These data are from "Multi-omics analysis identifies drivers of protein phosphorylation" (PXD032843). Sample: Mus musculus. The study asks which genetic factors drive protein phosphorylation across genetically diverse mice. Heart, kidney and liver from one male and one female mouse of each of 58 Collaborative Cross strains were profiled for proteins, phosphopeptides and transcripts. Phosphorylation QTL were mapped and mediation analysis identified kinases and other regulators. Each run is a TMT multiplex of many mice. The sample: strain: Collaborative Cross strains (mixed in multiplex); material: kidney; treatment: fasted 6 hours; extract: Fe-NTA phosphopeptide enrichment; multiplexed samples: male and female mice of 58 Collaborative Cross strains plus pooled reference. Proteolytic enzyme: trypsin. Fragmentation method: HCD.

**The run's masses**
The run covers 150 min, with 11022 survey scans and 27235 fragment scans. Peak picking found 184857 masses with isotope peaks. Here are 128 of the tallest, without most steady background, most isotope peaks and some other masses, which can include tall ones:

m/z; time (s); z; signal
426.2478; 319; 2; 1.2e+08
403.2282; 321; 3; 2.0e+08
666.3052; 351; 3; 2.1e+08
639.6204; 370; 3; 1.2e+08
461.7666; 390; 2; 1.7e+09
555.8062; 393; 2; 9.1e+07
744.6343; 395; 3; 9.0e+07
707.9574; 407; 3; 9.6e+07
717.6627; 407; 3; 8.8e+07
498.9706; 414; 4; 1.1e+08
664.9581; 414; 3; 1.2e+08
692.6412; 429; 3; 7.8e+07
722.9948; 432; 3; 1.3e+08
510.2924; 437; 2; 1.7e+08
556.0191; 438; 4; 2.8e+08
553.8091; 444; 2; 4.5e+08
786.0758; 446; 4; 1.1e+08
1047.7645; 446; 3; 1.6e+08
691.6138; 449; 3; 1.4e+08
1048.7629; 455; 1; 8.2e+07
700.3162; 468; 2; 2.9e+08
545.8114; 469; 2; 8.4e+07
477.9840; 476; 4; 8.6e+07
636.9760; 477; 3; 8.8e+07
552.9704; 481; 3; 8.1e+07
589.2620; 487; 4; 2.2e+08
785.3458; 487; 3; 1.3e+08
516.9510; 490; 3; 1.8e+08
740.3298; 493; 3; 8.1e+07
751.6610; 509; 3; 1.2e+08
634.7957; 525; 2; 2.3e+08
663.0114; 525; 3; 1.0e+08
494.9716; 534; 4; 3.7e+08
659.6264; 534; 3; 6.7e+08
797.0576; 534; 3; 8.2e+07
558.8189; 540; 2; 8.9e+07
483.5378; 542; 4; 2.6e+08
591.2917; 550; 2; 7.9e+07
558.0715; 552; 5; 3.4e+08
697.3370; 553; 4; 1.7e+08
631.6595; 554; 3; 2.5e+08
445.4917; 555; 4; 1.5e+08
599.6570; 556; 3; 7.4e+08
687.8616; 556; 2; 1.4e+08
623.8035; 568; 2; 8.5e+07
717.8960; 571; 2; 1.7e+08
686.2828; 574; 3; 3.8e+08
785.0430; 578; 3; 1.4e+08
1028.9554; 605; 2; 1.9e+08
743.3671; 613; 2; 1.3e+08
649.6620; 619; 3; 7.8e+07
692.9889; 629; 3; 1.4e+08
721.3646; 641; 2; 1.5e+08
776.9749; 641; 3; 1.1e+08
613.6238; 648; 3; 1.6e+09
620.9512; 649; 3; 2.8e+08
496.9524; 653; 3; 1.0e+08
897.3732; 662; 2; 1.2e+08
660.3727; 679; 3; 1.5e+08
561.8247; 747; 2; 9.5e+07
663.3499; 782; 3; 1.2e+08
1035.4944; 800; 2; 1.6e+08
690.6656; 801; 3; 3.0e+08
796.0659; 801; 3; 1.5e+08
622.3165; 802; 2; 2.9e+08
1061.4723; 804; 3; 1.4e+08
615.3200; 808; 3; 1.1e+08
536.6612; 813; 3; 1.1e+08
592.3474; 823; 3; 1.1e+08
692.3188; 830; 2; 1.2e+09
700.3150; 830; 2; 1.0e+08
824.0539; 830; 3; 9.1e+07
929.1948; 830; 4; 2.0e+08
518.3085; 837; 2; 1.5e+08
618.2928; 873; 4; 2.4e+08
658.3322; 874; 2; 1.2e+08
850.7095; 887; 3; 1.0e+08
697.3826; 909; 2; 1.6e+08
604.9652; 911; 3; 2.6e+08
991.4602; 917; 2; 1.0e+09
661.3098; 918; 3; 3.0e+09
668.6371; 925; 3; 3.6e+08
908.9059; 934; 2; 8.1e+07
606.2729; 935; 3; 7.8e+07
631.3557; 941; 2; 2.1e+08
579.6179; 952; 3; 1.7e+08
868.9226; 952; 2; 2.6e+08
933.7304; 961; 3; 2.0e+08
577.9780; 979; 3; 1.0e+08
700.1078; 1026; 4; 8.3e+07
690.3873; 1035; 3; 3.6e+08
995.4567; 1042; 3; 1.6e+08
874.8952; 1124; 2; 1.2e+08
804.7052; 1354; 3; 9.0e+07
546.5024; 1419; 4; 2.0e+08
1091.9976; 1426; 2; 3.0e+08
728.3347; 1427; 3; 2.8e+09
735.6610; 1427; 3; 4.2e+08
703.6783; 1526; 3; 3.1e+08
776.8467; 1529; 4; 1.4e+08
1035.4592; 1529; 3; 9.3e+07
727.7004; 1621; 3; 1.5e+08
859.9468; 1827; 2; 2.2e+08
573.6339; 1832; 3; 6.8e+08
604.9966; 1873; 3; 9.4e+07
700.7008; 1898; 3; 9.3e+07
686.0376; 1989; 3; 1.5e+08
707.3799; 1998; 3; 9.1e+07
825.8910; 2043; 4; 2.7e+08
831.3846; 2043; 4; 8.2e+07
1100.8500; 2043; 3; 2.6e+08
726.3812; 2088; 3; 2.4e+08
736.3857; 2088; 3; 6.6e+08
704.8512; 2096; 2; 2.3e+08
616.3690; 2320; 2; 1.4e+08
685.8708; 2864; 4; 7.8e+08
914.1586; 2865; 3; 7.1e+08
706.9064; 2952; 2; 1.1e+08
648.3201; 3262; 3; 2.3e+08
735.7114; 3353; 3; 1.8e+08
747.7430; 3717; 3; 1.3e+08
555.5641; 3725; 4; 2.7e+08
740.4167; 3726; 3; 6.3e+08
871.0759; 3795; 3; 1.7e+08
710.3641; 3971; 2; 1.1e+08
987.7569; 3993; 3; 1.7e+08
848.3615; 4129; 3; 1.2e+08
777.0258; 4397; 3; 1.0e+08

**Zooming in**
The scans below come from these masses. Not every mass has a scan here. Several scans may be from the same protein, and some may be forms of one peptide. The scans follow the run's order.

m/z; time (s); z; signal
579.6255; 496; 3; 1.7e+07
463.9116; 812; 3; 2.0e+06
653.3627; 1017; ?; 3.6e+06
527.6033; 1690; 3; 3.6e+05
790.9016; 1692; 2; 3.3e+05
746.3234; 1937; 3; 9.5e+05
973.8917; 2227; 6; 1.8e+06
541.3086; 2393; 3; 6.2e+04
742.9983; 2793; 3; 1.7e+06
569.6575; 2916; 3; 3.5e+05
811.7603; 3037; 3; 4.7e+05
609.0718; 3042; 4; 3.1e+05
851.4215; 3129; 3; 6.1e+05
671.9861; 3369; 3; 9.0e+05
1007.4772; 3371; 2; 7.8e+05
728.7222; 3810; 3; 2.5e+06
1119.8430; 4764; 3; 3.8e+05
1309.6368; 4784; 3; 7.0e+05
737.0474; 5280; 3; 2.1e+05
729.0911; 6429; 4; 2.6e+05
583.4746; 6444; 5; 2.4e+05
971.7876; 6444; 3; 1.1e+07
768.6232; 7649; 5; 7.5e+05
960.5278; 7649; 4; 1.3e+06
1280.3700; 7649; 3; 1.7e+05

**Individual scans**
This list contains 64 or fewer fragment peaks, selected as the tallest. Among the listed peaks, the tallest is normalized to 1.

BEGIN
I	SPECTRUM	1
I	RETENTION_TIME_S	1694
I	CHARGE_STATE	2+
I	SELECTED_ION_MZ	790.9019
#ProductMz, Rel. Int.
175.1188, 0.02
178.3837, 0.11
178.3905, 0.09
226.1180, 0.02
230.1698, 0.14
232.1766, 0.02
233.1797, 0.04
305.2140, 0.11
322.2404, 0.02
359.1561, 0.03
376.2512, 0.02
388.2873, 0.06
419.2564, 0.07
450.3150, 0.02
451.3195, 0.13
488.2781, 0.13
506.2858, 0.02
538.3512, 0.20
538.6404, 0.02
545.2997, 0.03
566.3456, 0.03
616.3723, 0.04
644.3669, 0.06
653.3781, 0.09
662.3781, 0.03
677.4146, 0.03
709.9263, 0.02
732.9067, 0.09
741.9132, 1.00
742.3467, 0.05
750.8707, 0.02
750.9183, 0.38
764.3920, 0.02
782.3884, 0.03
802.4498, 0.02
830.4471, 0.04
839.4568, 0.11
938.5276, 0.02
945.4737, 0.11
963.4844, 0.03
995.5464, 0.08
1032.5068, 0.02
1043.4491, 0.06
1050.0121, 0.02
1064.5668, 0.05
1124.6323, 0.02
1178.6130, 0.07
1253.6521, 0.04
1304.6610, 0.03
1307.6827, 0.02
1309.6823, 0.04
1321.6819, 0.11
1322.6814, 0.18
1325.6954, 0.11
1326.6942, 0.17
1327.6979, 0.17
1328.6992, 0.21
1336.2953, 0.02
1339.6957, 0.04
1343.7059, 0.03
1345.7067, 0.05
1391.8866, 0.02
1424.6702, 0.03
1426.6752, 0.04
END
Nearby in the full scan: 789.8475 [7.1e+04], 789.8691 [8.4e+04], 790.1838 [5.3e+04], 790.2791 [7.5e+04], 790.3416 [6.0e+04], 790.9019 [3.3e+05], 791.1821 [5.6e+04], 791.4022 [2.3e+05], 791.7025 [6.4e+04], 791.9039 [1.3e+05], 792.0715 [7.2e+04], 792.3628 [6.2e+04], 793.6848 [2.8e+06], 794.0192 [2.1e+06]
Fragment matches:
mz,ion
451.3195,y1 +K[+304.2071]
538.3512,y2 +S
653.3781,y3 +D
839.4568,y4 +W
938.5276,y5 +V
995.5464,y6 +G
419.2564,b1 +[+304.2071]-N
742.3467,b4 +S[+79.9663]GV
1043.4491,b6 +WD
1064.5668,y7-98
488.2781,b2-98
545.2997,b3-98
644.3669,b4-98
830.4471,b5-98
945.4737,b6-98
1032.5068,b7-98
741.9132,prec-98^2
782.3884,prec-17^2
305.2140,whole tag
Peptide candidates:
* [+304.2071]-NS[+79.9663]GVWDSK[+304.2071]	99%
Protein: B-cell linker protein (Blnk, Q9QUN3)

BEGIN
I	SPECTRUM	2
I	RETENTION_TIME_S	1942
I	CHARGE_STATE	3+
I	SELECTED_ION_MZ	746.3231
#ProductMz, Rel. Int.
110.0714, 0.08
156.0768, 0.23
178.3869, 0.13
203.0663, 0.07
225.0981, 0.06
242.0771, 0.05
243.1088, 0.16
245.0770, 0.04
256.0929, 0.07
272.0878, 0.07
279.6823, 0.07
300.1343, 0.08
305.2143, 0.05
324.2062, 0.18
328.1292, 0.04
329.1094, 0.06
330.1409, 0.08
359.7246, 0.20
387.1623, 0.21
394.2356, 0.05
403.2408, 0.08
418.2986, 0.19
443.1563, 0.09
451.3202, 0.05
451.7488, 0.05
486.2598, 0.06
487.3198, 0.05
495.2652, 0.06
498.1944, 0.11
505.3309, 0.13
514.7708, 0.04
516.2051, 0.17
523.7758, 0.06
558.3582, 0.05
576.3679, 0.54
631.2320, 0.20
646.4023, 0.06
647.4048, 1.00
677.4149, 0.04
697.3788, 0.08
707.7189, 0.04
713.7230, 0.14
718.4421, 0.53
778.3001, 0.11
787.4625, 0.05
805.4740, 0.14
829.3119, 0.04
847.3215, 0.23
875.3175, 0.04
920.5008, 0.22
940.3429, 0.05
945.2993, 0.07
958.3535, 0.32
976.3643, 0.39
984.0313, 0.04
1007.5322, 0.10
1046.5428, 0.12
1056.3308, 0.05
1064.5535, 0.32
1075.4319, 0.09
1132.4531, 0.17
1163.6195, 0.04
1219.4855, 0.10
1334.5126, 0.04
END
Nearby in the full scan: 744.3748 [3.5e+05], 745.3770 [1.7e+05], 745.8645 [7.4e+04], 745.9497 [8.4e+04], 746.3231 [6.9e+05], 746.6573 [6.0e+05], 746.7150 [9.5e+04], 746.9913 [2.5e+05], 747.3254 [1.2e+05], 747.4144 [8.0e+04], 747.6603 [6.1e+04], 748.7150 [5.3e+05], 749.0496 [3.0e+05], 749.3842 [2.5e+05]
Fragment matches:
mz,ion
156.0768,y1 +H
243.1088,y2 +S
330.1409,y3 +S
387.1623,y4 +G
516.2051,y5 +E
631.2320,y6 +D
778.3001,y7 +F
945.2993,y8 +S[+79.9663]
418.2986,b1 +[+304.2071]-I
505.3309,b2 +S
576.3679,b3 +A
647.4048,b4 +A
718.4421,b5 +A
805.4740,b6 +S
920.5008,b7 +D
1007.5322,b8 +S
1064.5535,b9 +G
1163.6195,b10 +V
225.0981,y2-18
498.1944,y5-18
847.3215,y8-98
976.3643,y9-98
1056.3308,y9-18
1075.4319,y10-98
1132.4531,y11-98
1219.4855,y12-98
1334.5126,y13-98
487.3198,b2-18
558.3582,b3-18
787.4625,b6-18
1046.5428,b9-18
203.0663,SD internal
245.0770,DE internal
110.0714,Imm-H
305.2143,whole tag
Peptide candidates:
* [+304.2071]-ISAAASDSGVES[+79.9663]FDEGSSH	99%
Protein: Epidermal growth factor receptor kinase substrate 8 (Eps8, Q08509)

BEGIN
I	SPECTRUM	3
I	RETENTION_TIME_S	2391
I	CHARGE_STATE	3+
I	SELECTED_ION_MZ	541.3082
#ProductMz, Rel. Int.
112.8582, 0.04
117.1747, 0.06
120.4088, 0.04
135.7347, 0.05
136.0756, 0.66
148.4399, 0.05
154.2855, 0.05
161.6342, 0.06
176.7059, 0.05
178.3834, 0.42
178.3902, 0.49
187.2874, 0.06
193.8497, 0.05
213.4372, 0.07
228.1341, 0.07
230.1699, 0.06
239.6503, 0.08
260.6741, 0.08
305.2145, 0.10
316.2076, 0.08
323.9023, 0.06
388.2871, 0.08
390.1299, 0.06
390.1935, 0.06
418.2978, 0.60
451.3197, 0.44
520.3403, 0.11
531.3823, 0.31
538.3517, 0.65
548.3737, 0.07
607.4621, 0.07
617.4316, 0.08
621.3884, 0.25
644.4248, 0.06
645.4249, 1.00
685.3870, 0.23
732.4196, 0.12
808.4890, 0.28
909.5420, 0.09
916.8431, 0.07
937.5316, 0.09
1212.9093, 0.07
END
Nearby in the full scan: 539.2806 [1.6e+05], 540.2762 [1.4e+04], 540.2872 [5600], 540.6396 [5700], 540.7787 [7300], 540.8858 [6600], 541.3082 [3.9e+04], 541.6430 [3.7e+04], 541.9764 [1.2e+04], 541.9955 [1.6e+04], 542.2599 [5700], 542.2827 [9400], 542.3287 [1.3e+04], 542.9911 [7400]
Fragment matches:
mz,ion
451.3197,y1 +K[+304.2071]
538.3517,y2 +S
685.3870,y3 +M[+15.9949]
418.2978,b1 +[+304.2071]-L
531.3823,b2 +I
645.4249,b3 +N
808.4890,b4 +Y
937.5316,b5 +E
520.3403,y2-18
260.6741,y2-18^2
621.3884,y3-64
617.4316,a3
909.5420,a5
228.1341,IN internal
136.0756,Imm-Y
305.2145,whole tag
Peptide candidates:
* [+304.2071]-LINYEM[+15.9949]SK[+304.2071]	95%
Protein: Mitochondrial pyruvate carrier 1 (Mpc1, P63030)

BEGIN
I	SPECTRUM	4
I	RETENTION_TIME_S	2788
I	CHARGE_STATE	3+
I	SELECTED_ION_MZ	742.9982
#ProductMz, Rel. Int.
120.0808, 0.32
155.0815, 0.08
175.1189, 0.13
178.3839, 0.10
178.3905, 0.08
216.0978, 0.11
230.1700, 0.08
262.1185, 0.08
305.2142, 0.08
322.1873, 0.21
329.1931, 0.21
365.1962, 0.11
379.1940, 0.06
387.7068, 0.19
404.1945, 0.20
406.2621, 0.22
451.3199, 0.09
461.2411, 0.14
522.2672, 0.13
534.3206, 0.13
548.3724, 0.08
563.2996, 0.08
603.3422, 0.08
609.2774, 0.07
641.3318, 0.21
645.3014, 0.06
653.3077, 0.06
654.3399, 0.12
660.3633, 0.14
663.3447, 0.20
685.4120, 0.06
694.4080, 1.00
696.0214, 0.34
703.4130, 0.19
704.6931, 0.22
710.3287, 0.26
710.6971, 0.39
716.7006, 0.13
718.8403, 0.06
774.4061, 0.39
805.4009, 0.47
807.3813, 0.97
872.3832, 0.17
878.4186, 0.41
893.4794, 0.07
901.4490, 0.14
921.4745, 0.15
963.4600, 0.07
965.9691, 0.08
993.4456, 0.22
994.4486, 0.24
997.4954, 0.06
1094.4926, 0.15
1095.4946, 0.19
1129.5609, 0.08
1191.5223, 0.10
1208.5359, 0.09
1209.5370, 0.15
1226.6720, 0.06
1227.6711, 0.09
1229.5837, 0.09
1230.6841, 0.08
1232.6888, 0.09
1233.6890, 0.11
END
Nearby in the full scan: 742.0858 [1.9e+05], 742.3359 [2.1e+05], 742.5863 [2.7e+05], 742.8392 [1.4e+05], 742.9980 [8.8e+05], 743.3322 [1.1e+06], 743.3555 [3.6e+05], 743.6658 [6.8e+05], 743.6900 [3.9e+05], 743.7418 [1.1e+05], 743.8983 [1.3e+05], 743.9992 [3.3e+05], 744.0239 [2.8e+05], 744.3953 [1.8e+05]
Fragment matches:
mz,ion
175.1189,y1 +R
322.1873,y2 +F
522.2672,y4 +AE
653.3077,y5 +M
710.3287,y6 +G
807.3813,y7 +P
404.1945,y7^2
878.4186,y8 +A
993.4456,y9 +D
1094.4926,y10 +T
1208.5359,y11 +N
406.2621,b1 +[+304.2071]-T
534.3206,b2 +Q
872.3832,b5 +S[+79.9663]GN
603.3422,b3-98
660.3633,b4-98
774.4061,b5-98
921.4745,b6-98
155.0815,PG internal
216.0978,NT internal
262.1185,NF internal
120.0808,Imm-F
305.2142,whole tag
994.4486,y9 13C
1095.4946,y10 13C
Peptide candidates:
* [+304.2071]-TQS[+79.9663]GNFNTDAPGMAEFR	99%
Protein: Liprin-beta-2 (Ppfibp2, O35711)

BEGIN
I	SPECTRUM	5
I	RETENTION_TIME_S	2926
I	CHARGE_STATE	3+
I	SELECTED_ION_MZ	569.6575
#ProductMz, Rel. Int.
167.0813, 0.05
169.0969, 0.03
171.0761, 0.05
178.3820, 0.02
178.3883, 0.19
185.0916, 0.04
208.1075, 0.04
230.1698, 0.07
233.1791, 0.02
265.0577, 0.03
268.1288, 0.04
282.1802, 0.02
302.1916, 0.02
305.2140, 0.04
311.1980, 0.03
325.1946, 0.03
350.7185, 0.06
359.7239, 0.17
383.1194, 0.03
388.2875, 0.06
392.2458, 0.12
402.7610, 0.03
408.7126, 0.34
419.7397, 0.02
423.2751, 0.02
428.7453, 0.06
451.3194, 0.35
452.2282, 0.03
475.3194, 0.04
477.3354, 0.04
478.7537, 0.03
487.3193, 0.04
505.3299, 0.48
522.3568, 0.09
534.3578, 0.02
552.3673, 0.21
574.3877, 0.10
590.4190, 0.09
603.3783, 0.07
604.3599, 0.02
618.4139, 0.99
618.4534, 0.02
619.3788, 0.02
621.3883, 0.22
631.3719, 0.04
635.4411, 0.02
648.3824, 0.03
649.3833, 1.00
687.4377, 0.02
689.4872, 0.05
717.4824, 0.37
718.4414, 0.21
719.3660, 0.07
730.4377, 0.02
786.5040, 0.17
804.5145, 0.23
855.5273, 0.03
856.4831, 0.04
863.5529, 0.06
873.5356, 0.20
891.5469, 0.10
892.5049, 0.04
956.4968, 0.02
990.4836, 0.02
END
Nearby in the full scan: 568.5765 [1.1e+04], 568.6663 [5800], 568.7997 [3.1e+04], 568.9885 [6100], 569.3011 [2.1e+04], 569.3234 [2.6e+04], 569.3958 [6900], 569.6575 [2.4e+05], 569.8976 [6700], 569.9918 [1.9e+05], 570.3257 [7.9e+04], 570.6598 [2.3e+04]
Fragment matches:
mz,ion
451.3194,y1 +K[+304.2071]
552.3673,y2 +T
719.3660,y3 +S[+79.9663]
408.7126,y4^2 +P
452.2282,y5^2 +S
990.4836,y6 +S
392.2458,b1 +[+304.2071]-S
505.3299,b2 +L
618.4139,b3 +L
717.4824,b4 +V
804.5145,b5 +S
891.5469,b6 +S
534.3578,y2-18
621.3883,y3-98
311.1980,y3-98^2
718.4414,y4-98
359.7239,y4-98^2
892.5049,y6-98
487.3193,b2-18
786.5040,b5-18
873.5356,b6-18
477.3354,a2
590.4190,a3
689.4872,a4
863.5529,a6
167.0813,SP-18 internal
185.0916,SP internal
265.0577,PS[+79.9663] internal
305.2140,whole tag
Peptide candidates:
* [+304.2071]-SLLVSSPS[+79.9663]TK[+304.2071]	98%
Protein: Rho GTPase-activating protein 32 (Arhgap32, Q811P8)

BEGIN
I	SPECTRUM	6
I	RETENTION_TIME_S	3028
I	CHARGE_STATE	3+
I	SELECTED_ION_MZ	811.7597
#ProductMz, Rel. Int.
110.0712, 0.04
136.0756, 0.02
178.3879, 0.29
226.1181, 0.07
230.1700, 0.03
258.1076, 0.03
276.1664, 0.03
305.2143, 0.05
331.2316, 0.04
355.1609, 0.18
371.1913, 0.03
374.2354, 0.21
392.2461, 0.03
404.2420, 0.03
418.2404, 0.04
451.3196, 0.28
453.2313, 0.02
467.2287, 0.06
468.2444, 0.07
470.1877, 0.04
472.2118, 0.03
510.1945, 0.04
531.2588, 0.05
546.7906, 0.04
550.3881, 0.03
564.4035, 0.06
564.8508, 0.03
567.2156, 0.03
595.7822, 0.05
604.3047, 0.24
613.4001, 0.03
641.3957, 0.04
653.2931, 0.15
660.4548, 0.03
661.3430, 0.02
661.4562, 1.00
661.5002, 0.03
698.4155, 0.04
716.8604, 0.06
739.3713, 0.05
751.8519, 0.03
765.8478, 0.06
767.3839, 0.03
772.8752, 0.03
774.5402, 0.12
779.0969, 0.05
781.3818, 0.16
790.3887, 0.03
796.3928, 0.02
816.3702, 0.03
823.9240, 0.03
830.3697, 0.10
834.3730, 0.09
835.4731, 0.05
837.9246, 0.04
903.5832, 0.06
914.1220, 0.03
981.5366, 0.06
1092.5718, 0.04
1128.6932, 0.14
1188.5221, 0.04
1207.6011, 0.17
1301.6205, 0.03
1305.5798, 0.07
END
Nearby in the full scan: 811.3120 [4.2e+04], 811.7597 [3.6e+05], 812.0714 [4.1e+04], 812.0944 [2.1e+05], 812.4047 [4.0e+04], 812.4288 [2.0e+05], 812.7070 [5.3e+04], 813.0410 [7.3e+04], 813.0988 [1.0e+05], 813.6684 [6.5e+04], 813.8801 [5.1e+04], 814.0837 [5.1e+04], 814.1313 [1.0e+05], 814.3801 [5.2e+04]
Fragment matches:
mz,ion
451.3196,y1 +K[+304.2071]
564.4035,y2 +L
661.4562,y3 +P
331.2316,y3^2
774.5402,y4 +I
903.5832,y5 +E
1128.6932,y7 +PQ
564.8508,y7^2
981.5366,y15^2
472.2118,b1 +[+304.2071]-S[+79.9663]
739.3713,b4 +PGL
796.3928,b5 +G
467.2287,b6^2 +H
531.2588,b7^2 +Q
595.7822,b8^2 +E
1305.5798,b9 +D
653.2931,b9^2
765.8478,b11^2 +PQ
830.3697,b12^2 +E
641.3957,b4-98
698.4155,b5-98
835.4731,b6-98
418.2404,b6-98^2
1092.5718,b8-98
546.7906,b8-98^2
1207.6011,b9-98
604.3047,b9-98^2
716.8604,b11-98^2
781.3818,b12-98^2
837.9246,b13-98^2
779.0969,prec-98^3
226.1181,PQ internal
258.1076,QE internal
355.1609,PQE internal
371.1913,QEI internal
468.2444,PQEI internal
470.1877,QEDP internal
510.1945,HQED internal
110.0712,Imm-H
305.2143,whole tag
Peptide candidates:
* [+304.2071]-S[+79.9663]PGLGHQEDPQEIPLK[+304.2071]	99%
Protein: Sal-like protein 3 (Sall3, Q62255)

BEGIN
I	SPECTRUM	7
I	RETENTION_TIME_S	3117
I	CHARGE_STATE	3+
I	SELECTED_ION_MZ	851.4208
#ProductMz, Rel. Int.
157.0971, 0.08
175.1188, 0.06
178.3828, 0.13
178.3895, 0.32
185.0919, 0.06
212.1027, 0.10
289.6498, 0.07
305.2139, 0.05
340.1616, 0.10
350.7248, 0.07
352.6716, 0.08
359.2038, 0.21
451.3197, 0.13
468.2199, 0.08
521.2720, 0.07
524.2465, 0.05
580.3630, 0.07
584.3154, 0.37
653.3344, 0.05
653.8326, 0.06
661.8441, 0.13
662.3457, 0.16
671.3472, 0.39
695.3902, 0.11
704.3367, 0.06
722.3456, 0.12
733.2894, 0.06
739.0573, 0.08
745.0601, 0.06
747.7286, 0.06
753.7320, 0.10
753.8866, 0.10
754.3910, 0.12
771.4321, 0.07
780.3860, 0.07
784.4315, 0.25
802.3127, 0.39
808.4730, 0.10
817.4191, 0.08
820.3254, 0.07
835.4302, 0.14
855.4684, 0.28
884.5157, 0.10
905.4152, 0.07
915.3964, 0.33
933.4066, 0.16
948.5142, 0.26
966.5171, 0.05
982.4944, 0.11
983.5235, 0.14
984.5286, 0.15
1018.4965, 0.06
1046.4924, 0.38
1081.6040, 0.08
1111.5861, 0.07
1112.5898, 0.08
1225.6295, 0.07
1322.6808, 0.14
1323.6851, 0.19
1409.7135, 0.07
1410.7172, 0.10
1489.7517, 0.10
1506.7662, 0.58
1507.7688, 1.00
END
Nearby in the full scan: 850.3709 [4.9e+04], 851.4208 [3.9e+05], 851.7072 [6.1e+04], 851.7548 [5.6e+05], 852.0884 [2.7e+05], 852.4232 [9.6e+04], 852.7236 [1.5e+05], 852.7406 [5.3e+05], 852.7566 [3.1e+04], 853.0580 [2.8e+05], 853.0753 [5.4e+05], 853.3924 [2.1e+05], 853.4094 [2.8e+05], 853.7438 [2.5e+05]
Fragment matches:
mz,ion
175.1188,y1 +R
359.2038,y3 +PS
584.3154,y5 +PQ
671.3472,y6 +S
784.4315,y7 +L
855.4684,y8 +A
983.5235,y9 +Q
1111.5861,y10 +Q
1225.6295,y11 +N
1322.6808,y12 +P
661.8441,y12^2
1409.7135,y13 +S
1506.7662,y14 +P
753.8866,y14^2
733.2894,b4
820.3254,b5 +S
933.4066,b6 +L
1046.4924,b7 +I
653.3344,y6-18
1489.7517,y14-17
521.2720,b2-98
722.3456,b5-98
802.3127,b5-18
835.4302,b6-98
915.3964,b6-18
948.5142,b7-98
982.4944,b7-64
905.4152,a6
1018.4965,a7
157.0971,PS-28 internal
185.0919,PS internal
212.1027,PN internal
340.1616,PNQ internal
468.2199,PNQQ internal
524.2465,PSPNQ internal
305.2139,whole tag
662.3457,y12^2 13C
754.3910,y14^2 13C
984.5286,y9 13C
1112.5898,y10 13C
1323.6851,y12 13C
1410.7172,y13 13C
1507.7688,y14 13C
Peptide candidates:
* [+304.2071]-M[+15.9949]S[+79.9663]GGSLIPSPNQQALSPQPSR	99%
Protein: Mitochondrial antiviral-signaling protein (Mavs, Q8VCF0)

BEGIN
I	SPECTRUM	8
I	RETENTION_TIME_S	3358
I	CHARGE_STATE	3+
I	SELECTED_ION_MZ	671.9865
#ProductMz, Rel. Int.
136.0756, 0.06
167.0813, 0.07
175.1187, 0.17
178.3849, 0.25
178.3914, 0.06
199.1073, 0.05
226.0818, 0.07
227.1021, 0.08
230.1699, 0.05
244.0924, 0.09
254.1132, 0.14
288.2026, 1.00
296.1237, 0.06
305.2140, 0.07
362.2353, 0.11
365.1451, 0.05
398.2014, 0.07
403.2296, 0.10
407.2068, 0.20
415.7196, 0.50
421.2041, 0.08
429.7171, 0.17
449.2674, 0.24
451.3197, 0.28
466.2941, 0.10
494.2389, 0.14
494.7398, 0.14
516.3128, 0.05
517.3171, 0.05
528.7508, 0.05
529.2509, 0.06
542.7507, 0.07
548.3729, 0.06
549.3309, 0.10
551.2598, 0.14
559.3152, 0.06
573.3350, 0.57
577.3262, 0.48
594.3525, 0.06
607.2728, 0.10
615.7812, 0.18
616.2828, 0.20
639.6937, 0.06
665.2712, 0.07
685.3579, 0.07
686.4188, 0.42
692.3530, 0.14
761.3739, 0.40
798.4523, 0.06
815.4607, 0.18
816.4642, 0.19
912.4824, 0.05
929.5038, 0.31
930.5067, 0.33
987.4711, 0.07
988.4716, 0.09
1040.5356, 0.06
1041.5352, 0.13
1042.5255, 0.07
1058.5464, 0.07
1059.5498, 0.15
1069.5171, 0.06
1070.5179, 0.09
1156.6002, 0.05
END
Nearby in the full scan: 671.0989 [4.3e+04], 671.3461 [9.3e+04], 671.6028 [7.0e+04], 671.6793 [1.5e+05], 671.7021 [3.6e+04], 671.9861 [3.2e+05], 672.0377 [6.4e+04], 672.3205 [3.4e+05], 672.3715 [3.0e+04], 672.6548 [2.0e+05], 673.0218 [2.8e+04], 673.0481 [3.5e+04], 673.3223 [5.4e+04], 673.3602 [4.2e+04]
Fragment matches:
mz,ion
175.1187,y1 +R
288.2026,y2 +L
403.2296,y3 +D
516.3128,y4 +L
573.3350,y5 +G
686.4188,y6 +L
815.4607,y7 +E
929.5038,y8 +N
1058.5464,y9 +E
362.2353,b1 +[+304.2071]-G
449.2674,b2 +S
577.3262,b3 +Q
692.3530,b4 +D
912.4824,y8-17
1040.5356,y9-18
559.3152,b3-18
761.3739,b5-98
987.4711,b7-98
549.3309,a3
199.1073,PE-28 internal
227.1021,PE internal
244.0924,QD internal
305.2140,whole tag
816.4642,y7 13C
930.5067,y8 13C
988.4716,b7-98 13C
Peptide candidates:
* [+304.2071]-GSQDS[+79.9663]PENELGLDLR	99%
Protein: Villin-like protein (Vill, Q91YD6)

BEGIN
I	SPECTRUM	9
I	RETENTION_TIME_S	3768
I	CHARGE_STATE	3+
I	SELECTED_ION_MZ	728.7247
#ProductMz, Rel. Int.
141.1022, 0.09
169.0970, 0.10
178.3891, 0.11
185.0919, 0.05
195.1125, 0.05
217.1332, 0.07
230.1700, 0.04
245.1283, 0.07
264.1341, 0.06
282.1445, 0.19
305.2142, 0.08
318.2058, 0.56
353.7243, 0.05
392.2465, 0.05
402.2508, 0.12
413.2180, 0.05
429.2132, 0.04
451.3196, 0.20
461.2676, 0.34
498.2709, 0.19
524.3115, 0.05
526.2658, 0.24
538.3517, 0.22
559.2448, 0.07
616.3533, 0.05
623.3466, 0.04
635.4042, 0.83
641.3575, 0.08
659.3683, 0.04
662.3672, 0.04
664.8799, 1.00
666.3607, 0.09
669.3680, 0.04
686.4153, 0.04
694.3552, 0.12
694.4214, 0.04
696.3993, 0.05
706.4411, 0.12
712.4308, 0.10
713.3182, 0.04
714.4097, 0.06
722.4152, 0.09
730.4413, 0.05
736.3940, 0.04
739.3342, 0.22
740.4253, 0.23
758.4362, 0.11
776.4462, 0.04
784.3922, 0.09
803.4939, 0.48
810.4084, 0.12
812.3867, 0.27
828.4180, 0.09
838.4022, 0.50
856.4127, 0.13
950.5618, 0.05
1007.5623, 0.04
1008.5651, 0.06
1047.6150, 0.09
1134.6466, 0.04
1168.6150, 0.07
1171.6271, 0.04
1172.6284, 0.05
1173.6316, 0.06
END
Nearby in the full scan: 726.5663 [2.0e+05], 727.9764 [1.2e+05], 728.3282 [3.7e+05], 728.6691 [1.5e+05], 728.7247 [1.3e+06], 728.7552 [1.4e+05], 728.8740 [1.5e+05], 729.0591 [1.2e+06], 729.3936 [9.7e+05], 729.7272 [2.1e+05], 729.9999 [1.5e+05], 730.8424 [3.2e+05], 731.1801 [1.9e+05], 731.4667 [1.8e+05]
Fragment matches:
mz,ion
451.3196,y1 +K[+304.2071]
538.3517,y2 +S
635.4042,y3 +P
318.2058,y3^2
706.4411,y4 +A
353.7243,y4^2
803.4939,y5 +P
402.2508,y5^2
950.5618,y6 +F
1047.6150,y7 +P
524.3115,y7^2
1134.6466,y8 +S
616.3533,y9^2 +P
664.8799,y10^2 +P
714.4097,y11^2 +V
392.2465,b1 +[+304.2071]-S
559.2448,b2 +S[+79.9663]
856.4127,b5 +PTV
461.2676,b2-98
659.3683,b4-98
739.3342,b4-18
758.4362,b5-98
838.4022,b5-18
828.4180,a5
141.1022,PA-28 internal
169.0970,PA internal
185.0919,PS internal
195.1125,PP internal
217.1332,PF-28 internal
245.1283,PF internal
264.1341,PPS-18 internal
282.1445,PPS internal
413.2180,PFPA internal
429.2132,PSPF internal
526.2658,PPSPF internal
305.2142,whole tag
Peptide candidates:
* [+304.2071]-SS[+79.9663]PTVPPSPFPAPSK[+304.2071]	99%
Protein: Transforming growth factor beta-1-induced transcript 1 protein (Tgfb1i1, Q62219)

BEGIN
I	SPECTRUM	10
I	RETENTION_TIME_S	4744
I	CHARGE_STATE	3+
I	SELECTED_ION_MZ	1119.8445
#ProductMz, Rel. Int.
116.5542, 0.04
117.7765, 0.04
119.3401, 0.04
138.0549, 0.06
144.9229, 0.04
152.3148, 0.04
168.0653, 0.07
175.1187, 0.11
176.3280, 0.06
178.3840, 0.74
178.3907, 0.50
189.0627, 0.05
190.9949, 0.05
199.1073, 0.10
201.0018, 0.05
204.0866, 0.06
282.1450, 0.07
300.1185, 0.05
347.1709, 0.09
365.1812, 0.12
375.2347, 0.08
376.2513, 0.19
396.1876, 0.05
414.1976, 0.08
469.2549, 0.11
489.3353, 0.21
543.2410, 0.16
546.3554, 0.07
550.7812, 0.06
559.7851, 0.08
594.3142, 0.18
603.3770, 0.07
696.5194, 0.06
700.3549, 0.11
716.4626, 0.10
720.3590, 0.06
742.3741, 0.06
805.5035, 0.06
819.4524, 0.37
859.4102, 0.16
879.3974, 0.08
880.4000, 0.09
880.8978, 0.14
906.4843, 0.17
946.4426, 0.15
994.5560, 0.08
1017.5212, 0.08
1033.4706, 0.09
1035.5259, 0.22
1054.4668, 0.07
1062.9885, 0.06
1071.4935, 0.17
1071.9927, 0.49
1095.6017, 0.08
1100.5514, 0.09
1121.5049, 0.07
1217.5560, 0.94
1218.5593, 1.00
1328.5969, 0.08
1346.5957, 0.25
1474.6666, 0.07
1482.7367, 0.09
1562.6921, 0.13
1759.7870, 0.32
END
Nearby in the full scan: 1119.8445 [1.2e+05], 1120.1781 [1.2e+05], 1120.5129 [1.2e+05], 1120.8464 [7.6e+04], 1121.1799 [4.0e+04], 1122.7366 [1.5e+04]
Fragment matches:
mz,ion
175.1187,y1 +R
469.2549,y3 +FF
859.4102,y7
946.4426,y8 +S
1033.4706,y9 +S
1217.5560,y11 +PS
1346.5957,y12 +E
1474.6666,y13 +Q
1759.7870,y16 +PTS
880.4000,y16^2
1071.4935,y20^2
376.2513,b1 +[+304.2071]-A
489.3353,b2 +I
546.3554,b3 +G
819.4524,b6 +SGE
906.4843,b7 +S
1035.5259,b8 +E
1328.5969,y12-18
1017.5212,b8-18
199.1073,TP internal
282.1450,PPS internal
414.1976,PTSQ internal
543.2410,PTSQE internal
880.8978,y16^2 13C
1218.5593,y11 13C
Peptide candidates:
* [+304.2071]-AIGSGESET[+79.9663]PPSTPTSQEPSSSGGFEFFR	98%
Protein: Guanine nucleotide exchange factor subunit RIC1 (Ric1, Q69ZJ7)

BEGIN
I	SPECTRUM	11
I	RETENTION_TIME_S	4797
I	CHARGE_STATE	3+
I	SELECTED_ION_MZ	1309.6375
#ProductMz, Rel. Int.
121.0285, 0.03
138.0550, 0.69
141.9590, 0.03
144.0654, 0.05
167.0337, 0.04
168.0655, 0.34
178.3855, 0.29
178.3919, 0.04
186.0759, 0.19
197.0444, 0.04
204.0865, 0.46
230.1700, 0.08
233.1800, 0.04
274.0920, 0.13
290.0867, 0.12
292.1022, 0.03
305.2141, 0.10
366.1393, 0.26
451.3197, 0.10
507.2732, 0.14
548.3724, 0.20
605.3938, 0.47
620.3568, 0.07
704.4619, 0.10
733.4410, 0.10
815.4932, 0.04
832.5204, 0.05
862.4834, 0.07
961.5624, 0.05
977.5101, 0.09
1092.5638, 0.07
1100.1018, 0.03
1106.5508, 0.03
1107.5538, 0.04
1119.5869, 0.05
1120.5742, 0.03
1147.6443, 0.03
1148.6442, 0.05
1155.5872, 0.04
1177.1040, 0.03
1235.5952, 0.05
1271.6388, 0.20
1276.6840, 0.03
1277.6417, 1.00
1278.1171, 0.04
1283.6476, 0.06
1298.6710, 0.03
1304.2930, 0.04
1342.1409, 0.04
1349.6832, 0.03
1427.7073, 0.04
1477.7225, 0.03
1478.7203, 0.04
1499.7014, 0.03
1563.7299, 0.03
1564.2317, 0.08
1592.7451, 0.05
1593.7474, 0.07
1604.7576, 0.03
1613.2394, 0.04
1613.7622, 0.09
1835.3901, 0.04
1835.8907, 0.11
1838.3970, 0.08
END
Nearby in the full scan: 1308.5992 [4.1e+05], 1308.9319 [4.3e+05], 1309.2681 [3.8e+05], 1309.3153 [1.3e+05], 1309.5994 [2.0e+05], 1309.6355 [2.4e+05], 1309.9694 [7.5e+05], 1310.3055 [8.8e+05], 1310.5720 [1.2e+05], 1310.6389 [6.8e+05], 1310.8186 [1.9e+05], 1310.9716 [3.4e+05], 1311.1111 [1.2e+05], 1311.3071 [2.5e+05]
Fragment matches:
mz,ion
451.3197,y1 +K[+304.2071]
548.3724,y2 +P
605.3938,y3 +G
704.4619,y4 +V
832.5204,y5 +Q
961.5624,y6 +E
1147.6443,y7 +W
1276.6840,y8 +E
507.2732,b2 +[+304.2071]-SD
620.3568,b3 +L
733.4410,b4 +I
862.4834,b5 +E
977.5101,b6 +D
1106.5508,b7 +E
1235.5952,b8 +E
1477.7225,b10 +LE
1592.7451,b11 +D
1120.5742,b15^2
815.4932,y5-17
305.2141,whole tag
1107.5538,b7 13C
1148.6442,y7 13C
1478.7203,b10 13C
1593.7474,b11 13C
Peptide candidates:
* [+304.2071]-SDLIEDEELEDTGK[+304.2071]GS[+79.9663]EDEWEQVGPK[+304.2071]	90%
* [+304.2071]-SDLIEDEELEDT[+79.9663]GK[+304.2071]GSEDEWEQVGPK[+304.2071]	10%
These differ only in where the modification sits.
Protein: Ubiquitin carboxyl-terminal hydrolase 10 (Usp10, P52479)

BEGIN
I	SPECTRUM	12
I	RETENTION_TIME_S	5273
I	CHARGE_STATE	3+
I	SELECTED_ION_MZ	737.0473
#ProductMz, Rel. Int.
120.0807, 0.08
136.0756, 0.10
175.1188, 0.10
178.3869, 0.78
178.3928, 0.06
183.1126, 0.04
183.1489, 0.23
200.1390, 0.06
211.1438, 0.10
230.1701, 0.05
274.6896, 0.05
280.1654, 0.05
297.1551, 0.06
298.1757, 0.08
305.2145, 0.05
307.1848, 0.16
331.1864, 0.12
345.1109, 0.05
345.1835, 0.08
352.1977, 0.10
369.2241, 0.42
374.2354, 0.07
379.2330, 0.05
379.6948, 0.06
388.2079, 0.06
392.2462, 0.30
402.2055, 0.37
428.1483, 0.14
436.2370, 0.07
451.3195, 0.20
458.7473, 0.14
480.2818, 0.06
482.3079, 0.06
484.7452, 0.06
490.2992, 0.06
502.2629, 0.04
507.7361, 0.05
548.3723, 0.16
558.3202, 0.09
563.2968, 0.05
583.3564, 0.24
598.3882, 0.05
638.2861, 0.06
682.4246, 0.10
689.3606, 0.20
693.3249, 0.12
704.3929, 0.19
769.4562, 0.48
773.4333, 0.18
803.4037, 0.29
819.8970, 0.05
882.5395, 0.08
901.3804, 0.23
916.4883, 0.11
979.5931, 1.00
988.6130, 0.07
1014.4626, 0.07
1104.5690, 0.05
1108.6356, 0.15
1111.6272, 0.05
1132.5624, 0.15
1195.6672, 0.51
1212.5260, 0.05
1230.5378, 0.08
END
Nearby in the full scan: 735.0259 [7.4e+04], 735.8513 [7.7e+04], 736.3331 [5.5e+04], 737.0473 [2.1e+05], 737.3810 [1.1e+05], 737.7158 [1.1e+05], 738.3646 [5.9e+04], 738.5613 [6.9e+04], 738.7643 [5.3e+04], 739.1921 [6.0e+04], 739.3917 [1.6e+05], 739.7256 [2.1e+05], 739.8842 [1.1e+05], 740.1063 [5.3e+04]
Fragment matches:
mz,ion
175.1188,y1 +R
369.2241,y3 +PP
482.3079,y4 +L
583.3564,y5 +T
682.4246,y6 +V
769.4562,y7 +S
882.5395,y8 +I
979.5931,y9 +P
490.2992,y9^2
1108.6356,y10 +E
1195.6672,y11 +S
392.2462,b1 +[+304.2071]-S
901.3804,b5
1014.4626,b6 +I
1230.5378,b8 +SE
352.1977,y3-17
558.3202,b3-98
638.2861,b3-18
689.3606,b4-98
803.4037,b5-98
916.4883,b6-98
1132.5624,b8-98
1212.5260,b8-18
704.3929,prec-98^3
183.1489,PI-28 internal
211.1438,PI internal
280.1654,PIS-18 internal
298.1757,PIS internal
305.2145,whole tag
Peptide candidates:
* [+304.2071]-SPS[+79.9663]MNISEPISVTLPPR	55%
* [+304.2071]-S[+79.9663]PSMNISEPISVTLPPR	45%
These differ only in where the modification sits.
Protein: Rho GTPase-activating protein 32 (Arhgap32, Q811P8)

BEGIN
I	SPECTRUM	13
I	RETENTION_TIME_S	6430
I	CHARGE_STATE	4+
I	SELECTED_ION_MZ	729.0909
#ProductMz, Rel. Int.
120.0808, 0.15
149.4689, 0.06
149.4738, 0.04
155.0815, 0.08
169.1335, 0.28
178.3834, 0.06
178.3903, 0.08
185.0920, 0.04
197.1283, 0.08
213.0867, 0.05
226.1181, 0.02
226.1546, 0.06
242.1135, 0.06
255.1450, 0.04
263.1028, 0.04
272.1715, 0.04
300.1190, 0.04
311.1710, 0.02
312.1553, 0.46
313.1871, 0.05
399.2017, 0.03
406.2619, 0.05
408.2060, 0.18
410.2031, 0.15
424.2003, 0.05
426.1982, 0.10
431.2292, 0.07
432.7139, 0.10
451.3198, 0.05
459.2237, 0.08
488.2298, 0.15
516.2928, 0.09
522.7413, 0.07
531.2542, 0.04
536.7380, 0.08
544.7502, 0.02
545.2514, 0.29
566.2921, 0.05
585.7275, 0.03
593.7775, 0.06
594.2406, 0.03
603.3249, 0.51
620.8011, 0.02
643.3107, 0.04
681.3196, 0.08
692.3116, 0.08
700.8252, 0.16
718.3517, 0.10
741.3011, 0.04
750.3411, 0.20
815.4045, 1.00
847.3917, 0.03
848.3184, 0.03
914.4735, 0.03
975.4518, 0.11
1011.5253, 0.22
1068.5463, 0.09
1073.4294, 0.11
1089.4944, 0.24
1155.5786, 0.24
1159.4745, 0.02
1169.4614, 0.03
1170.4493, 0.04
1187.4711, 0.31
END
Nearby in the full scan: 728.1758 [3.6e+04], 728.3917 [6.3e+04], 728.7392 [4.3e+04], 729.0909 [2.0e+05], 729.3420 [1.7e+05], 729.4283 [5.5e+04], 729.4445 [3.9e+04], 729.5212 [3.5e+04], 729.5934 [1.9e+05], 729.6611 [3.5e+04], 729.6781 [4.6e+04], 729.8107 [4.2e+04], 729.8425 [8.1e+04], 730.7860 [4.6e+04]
Fragment matches:
mz,ion
272.1715,y2 +PR
516.2928,y4 +PF
603.3249,y5 +S
718.3517,y6 +D
815.4045,y7 +P
408.2060,y7^2
914.4735,y8 +V
1011.5253,y9 +P
1068.5463,y10 +G
1155.5786,y11 +S
406.2619,b1 +[+304.2071]-T
566.2921,b2 +C[+57.0215]
681.3196,b3 +D
848.3184,b4 +S[+79.9663]
1073.4294,b6 +PQ
1187.4711,b7 +N
255.1450,y2-17
399.2017,y7-18^2
750.3411,b4-98
847.3917,b5-98
975.4518,b6-98
1089.4944,b7-98
1169.4614,b7-18
1170.4493,b7-17
1159.4745,a7
155.0815,GP internal
169.1335,PV-28 internal
185.0920,SP internal
197.1283,PV internal
213.0867,PD internal
226.1181,PQ internal
242.1135,SGP internal
263.1028,DF internal
300.1190,PDS internal
311.1710,NPV internal
312.1553,PVD internal
426.1982,NPVD internal
459.2237,PVDF internal
120.0808,Imm-F
Peptide candidates:
* [+304.2071]-TC[+57.0215]DS[+79.9663]PQNPVDFISGPVPDSPFPR	99%
Protein: Ubiquitin carboxyl-terminal hydrolase 10 (Usp10, P52479)

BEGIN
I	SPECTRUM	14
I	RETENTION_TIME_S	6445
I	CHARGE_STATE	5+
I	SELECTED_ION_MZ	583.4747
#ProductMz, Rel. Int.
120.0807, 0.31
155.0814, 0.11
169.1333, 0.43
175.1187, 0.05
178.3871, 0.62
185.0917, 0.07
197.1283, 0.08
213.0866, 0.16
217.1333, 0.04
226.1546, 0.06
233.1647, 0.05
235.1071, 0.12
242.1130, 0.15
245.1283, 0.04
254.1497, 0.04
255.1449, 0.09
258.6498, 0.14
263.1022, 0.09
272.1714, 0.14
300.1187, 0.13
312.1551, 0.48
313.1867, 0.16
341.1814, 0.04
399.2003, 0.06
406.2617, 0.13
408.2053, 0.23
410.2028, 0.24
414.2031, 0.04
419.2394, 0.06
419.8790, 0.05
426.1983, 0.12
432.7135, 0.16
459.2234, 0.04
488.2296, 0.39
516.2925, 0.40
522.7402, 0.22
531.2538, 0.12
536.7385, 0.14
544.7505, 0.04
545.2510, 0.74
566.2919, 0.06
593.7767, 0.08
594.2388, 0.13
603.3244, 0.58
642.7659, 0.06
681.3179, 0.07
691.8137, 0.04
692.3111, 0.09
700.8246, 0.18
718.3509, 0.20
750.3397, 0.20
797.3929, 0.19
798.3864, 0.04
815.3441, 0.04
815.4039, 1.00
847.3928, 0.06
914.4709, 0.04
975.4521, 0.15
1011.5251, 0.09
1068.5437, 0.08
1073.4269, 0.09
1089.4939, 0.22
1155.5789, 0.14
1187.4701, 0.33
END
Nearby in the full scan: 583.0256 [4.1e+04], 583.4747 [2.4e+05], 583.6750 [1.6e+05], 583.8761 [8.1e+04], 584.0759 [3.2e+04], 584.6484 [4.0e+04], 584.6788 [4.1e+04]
Same neutral mass as scan 13, at another charge and at about the same time. Shared peaks include scan 13's y5, y6, y7, y7^2, y8, y9, y10 and y11.
Fragment matches:
mz,ion
175.1187,y1 +R
272.1714,y2 +P
419.2394,y3 +F
516.2925,y4 +P
258.6498,y4^2
603.3244,y5 +S
718.3509,y6 +D
815.4039,y7 +P
408.2053,y7^2
914.4709,y8 +V
1011.5251,y9 +P
1068.5437,y10 +G
1155.5789,y11 +S
406.2617,b1 +[+304.2071]-T
566.2919,b2 +C[+57.0215]
681.3179,b3 +D
1073.4269,b6 +S[+79.9663]PQ
1187.4701,b7 +N
255.1449,y2-17
797.3929,y7-18
399.2003,y7-18^2
750.3397,b4-98
847.3928,b5-98
975.4521,b6-98
1089.4939,b7-98
155.0814,GP internal
169.1333,PV-28 internal
185.0917,SP internal
197.1283,PV internal
213.0866,PD internal
217.1333,PF-28 internal
235.1071,DF-28 internal
242.1130,SGP internal
245.1283,PF internal
254.1497,GPV internal
263.1022,DF internal
300.1187,PDS internal
312.1551,PVD internal
341.1814,SGPV internal
426.1983,NPVD internal
459.2234,PVDF internal
120.0807,Imm-F
798.3864,y7-18 13C
Peptide candidates:
* [+304.2071]-TC[+57.0215]DS[+79.9663]PQNPVDFISGPVPDSPFPR	99%
Protein: Ubiquitin carboxyl-terminal hydrolase 10 (Usp10, P52479)

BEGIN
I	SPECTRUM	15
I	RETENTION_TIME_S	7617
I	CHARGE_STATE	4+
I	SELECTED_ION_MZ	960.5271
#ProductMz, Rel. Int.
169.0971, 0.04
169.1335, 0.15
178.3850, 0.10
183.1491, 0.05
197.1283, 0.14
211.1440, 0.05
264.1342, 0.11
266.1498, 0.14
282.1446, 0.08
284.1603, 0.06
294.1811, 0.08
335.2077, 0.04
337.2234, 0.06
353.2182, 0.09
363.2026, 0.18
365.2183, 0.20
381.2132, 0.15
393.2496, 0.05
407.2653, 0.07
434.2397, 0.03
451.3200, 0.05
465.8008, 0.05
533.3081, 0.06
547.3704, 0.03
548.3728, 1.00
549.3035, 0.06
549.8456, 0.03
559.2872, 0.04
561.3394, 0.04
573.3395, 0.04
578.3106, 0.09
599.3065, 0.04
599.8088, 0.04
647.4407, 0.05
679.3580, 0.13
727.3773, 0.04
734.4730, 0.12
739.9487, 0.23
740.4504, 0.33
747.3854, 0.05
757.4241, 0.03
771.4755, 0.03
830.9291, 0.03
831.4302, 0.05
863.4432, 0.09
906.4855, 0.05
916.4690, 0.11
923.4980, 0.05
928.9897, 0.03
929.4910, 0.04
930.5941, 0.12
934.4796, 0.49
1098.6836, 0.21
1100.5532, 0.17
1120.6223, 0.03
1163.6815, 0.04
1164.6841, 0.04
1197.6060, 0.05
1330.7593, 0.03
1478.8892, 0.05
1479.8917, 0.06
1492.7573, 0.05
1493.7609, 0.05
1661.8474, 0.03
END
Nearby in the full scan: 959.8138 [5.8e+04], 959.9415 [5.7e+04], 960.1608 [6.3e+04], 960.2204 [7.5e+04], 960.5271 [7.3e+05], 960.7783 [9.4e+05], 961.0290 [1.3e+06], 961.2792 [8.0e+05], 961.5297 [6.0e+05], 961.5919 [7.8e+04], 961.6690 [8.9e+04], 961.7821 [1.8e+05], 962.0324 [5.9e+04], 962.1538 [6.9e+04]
Fragment matches:
mz,ion
451.3200,y1 +K[+304.2071]
548.3728,y2 +P
647.4407,y3 +V
734.4730,y4 +S
930.5941,y6 +PV
465.8008,y6^2
1098.6836,y8 +PA
549.8456,y8^2
1478.8892,y12
739.9487,y12^2
578.3106,b3 +[+304.2071]-SAD
679.3580,b4 +T
863.4432,b6 +PS
934.4796,b7 +A
916.4690,b7-18
1100.5532,b9-98
1197.6060,b10-98
1492.7573,b13-98
906.4855,a7
169.0971,AP internal
169.1335,PV-28 internal
183.1491,PL-28 internal
197.1283,PV internal
211.1440,PL internal
264.1342,PPS-18 internal
266.1498,PAP internal
282.1446,PPS internal
284.1603,PSV internal
294.1811,PVP internal
365.2183,PAPV internal
381.2132,PPSV internal
393.2496,PVPV internal
407.2653,PVPL internal
549.3035,PPSVPA internal
561.3394,PAPVPV internal
740.4504,y12^2 13C
1479.8917,y12 13C
1493.7609,b13-98 13C
Peptide candidates:
* [+304.2071]-SADTPSAPS[+79.9663]PPPTPAPVPVPLPPSVPAPVSVPK[+304.2071]	90%
Protein: Epidermal growth factor receptor kinase substrate 8 (Eps8, Q08509)

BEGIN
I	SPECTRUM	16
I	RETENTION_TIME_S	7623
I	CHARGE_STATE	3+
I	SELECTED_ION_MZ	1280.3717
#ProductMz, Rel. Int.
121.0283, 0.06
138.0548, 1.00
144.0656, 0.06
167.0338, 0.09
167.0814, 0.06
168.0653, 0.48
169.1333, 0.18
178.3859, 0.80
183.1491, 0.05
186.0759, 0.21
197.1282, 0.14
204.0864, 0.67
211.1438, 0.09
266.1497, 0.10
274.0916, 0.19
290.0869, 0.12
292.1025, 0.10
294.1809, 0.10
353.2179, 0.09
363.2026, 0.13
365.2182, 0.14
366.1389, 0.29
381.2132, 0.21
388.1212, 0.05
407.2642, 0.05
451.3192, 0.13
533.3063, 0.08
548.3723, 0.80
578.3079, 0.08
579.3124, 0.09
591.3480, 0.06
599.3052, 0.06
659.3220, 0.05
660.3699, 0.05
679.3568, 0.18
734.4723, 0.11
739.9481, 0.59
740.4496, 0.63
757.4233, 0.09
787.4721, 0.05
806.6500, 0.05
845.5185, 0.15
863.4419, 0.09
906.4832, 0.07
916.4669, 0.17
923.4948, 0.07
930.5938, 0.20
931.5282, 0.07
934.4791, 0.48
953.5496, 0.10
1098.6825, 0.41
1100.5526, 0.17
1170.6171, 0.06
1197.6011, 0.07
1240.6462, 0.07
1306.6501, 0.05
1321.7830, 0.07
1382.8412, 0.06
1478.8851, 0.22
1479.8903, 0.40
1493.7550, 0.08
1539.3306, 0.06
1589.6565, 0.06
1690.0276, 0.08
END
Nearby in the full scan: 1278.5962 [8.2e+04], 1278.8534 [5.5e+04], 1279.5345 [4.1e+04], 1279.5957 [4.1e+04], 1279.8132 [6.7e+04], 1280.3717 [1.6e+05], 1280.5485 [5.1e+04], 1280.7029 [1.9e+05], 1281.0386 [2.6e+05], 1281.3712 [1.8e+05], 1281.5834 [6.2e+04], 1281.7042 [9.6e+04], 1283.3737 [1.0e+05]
Same neutral mass as scan 15, in a different charge state and at about the same time. Recurring here: that scan's b7, y1, y2, y4, y6, y8, y12 and y12^2.
Fragment matches:
mz,ion
451.3192,y1 +K[+304.2071]
548.3723,y2 +P
734.4723,y4 +SV
930.5938,y6 +PV
1098.6825,y8 +PA
1478.8851,y12
739.9481,y12^2
578.3079,b3 +[+304.2071]-SAD
679.3568,b4 +T
863.4419,b6 +PS
934.4791,b7 +A
916.4669,b7-18
1100.5526,b9-98
1197.6011,b10-98
906.4832,a7
266.1497,PAP internal
294.1809,PVP internal
365.2182,PAPV internal
381.2132,PPSV internal
407.2642,PVPL internal
591.3480,PLPPSV internal
740.4496,y12^2 13C
1479.8903,y12 13C
Peptide candidates:
* [+304.2071]-SADTPSAPS[+79.9663]PPPTPAPVPVPLPPSVPAPVSVPK[+304.2071]	85%
Protein: Epidermal growth factor receptor kinase substrate 8 (Eps8, Q08509)

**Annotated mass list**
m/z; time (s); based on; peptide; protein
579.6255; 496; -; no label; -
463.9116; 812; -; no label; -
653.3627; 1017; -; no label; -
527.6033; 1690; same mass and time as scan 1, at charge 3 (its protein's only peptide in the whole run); [+304.2071]-NS[+79.9663]GVWDSK[+304.2071]; Blnk (rests on one peptide)
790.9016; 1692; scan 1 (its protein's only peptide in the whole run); [+304.2071]-NS[+79.9663]GVWDSK[+304.2071]; Blnk (rests on one peptide)
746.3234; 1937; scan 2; [+304.2071]-ISAAASDSGVES[+79.9663]FDEGSSH; Eps8
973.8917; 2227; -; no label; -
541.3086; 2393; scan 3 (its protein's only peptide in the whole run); [+304.2071]-LINYEM[+15.9949]SK[+304.2071]; Mpc1 (rests on one peptide)
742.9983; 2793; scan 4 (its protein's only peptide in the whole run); [+304.2071]-TQS[+79.9663]GNFNTDAPGMAEFR; Ppfibp2 (rests on one peptide)
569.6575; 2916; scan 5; [+304.2071]-SLLVSSPS[+79.9663]TK[+304.2071]; Arhgap32
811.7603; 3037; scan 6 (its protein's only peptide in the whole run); [+304.2071]-S[+79.9663]PGLGHQEDPQEIPLK[+304.2071]; Sall3 (rests on one peptide)
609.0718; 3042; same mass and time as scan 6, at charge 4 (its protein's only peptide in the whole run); [+304.2071]-S[+79.9663]PGLGHQEDPQEIPLK[+304.2071]; Sall3 (rests on one peptide)
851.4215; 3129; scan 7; [+304.2071]-M[+15.9949]S[+79.9663]GGSLIPSPNQQALSPQPSR; Mavs
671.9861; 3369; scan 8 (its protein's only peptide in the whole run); [+304.2071]-GSQDS[+79.9663]PENELGLDLR; Vill (rests on one peptide)
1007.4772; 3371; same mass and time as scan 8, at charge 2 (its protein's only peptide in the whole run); [+304.2071]-GSQDS[+79.9663]PENELGLDLR; Vill (rests on one peptide)
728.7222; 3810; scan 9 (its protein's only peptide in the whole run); [+304.2071]-SS[+79.9663]PTVPPSPFPAPSK[+304.2071]; Tgfb1i1 (rests on one peptide)
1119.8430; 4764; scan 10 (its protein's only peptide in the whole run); [+304.2071]-AIGSGESET[+79.9663]PPSTPTSQEPSSSGGFEFFR; Ric1 (rests on one peptide)
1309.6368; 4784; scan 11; [+304.2071]-SDLIEDEELEDTGK[+304.2071]GS[+79.9663]EDEWEQVGPK[+304.2071] (site uncertain); Usp10
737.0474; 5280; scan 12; [+304.2071]-SPS[+79.9663]MNISEPISVTLPPR (site uncertain); Arhgap32
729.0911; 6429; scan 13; [+304.2071]-TC[+57.0215]DS[+79.9663]PQNPVDFISGPVPDSPFPR; Usp10
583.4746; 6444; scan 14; [+304.2071]-TC[+57.0215]DS[+79.9663]PQNPVDFISGPVPDSPFPR; Usp10
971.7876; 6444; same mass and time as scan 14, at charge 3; [+304.2071]-TC[+57.0215]DS[+79.9663]PQNPVDFISGPVPDSPFPR; Usp10
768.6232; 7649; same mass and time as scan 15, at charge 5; [+304.2071]-SADTPSAPS[+79.9663]PPPTPAPVPVPLPPSVPAPVSVPK[+304.2071]; Eps8
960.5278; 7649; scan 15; [+304.2071]-SADTPSAPS[+79.9663]PPPTPAPVPVPLPPSVPAPVSVPK[+304.2071]; Eps8
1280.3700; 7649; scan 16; [+304.2071]-SADTPSAPS[+79.9663]PPPTPAPVPVPLPPSVPAPVSVPK[+304.2071]; Eps8

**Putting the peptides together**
- Scans 2, 15 and 16: 2 peptides of Epidermal growth factor receptor kinase substrate 8 (Eps8, Q08509). These scans cover residues 616-648 and 803-821 of its 821 residues.
- Scans 5 and 12: 2 peptides of Rho GTPase-activating protein 32 (Arhgap32, Q811P8). These scans cover residues 587-596 and 902-918 of its 2089 residues.
- Scans 11, 13 and 14: 2 peptides of Ubiquitin carboxyl-terminal hydrolase 10 (Usp10, P52479). These scans cover residues 205-227 and 555-580 of its 792 residues.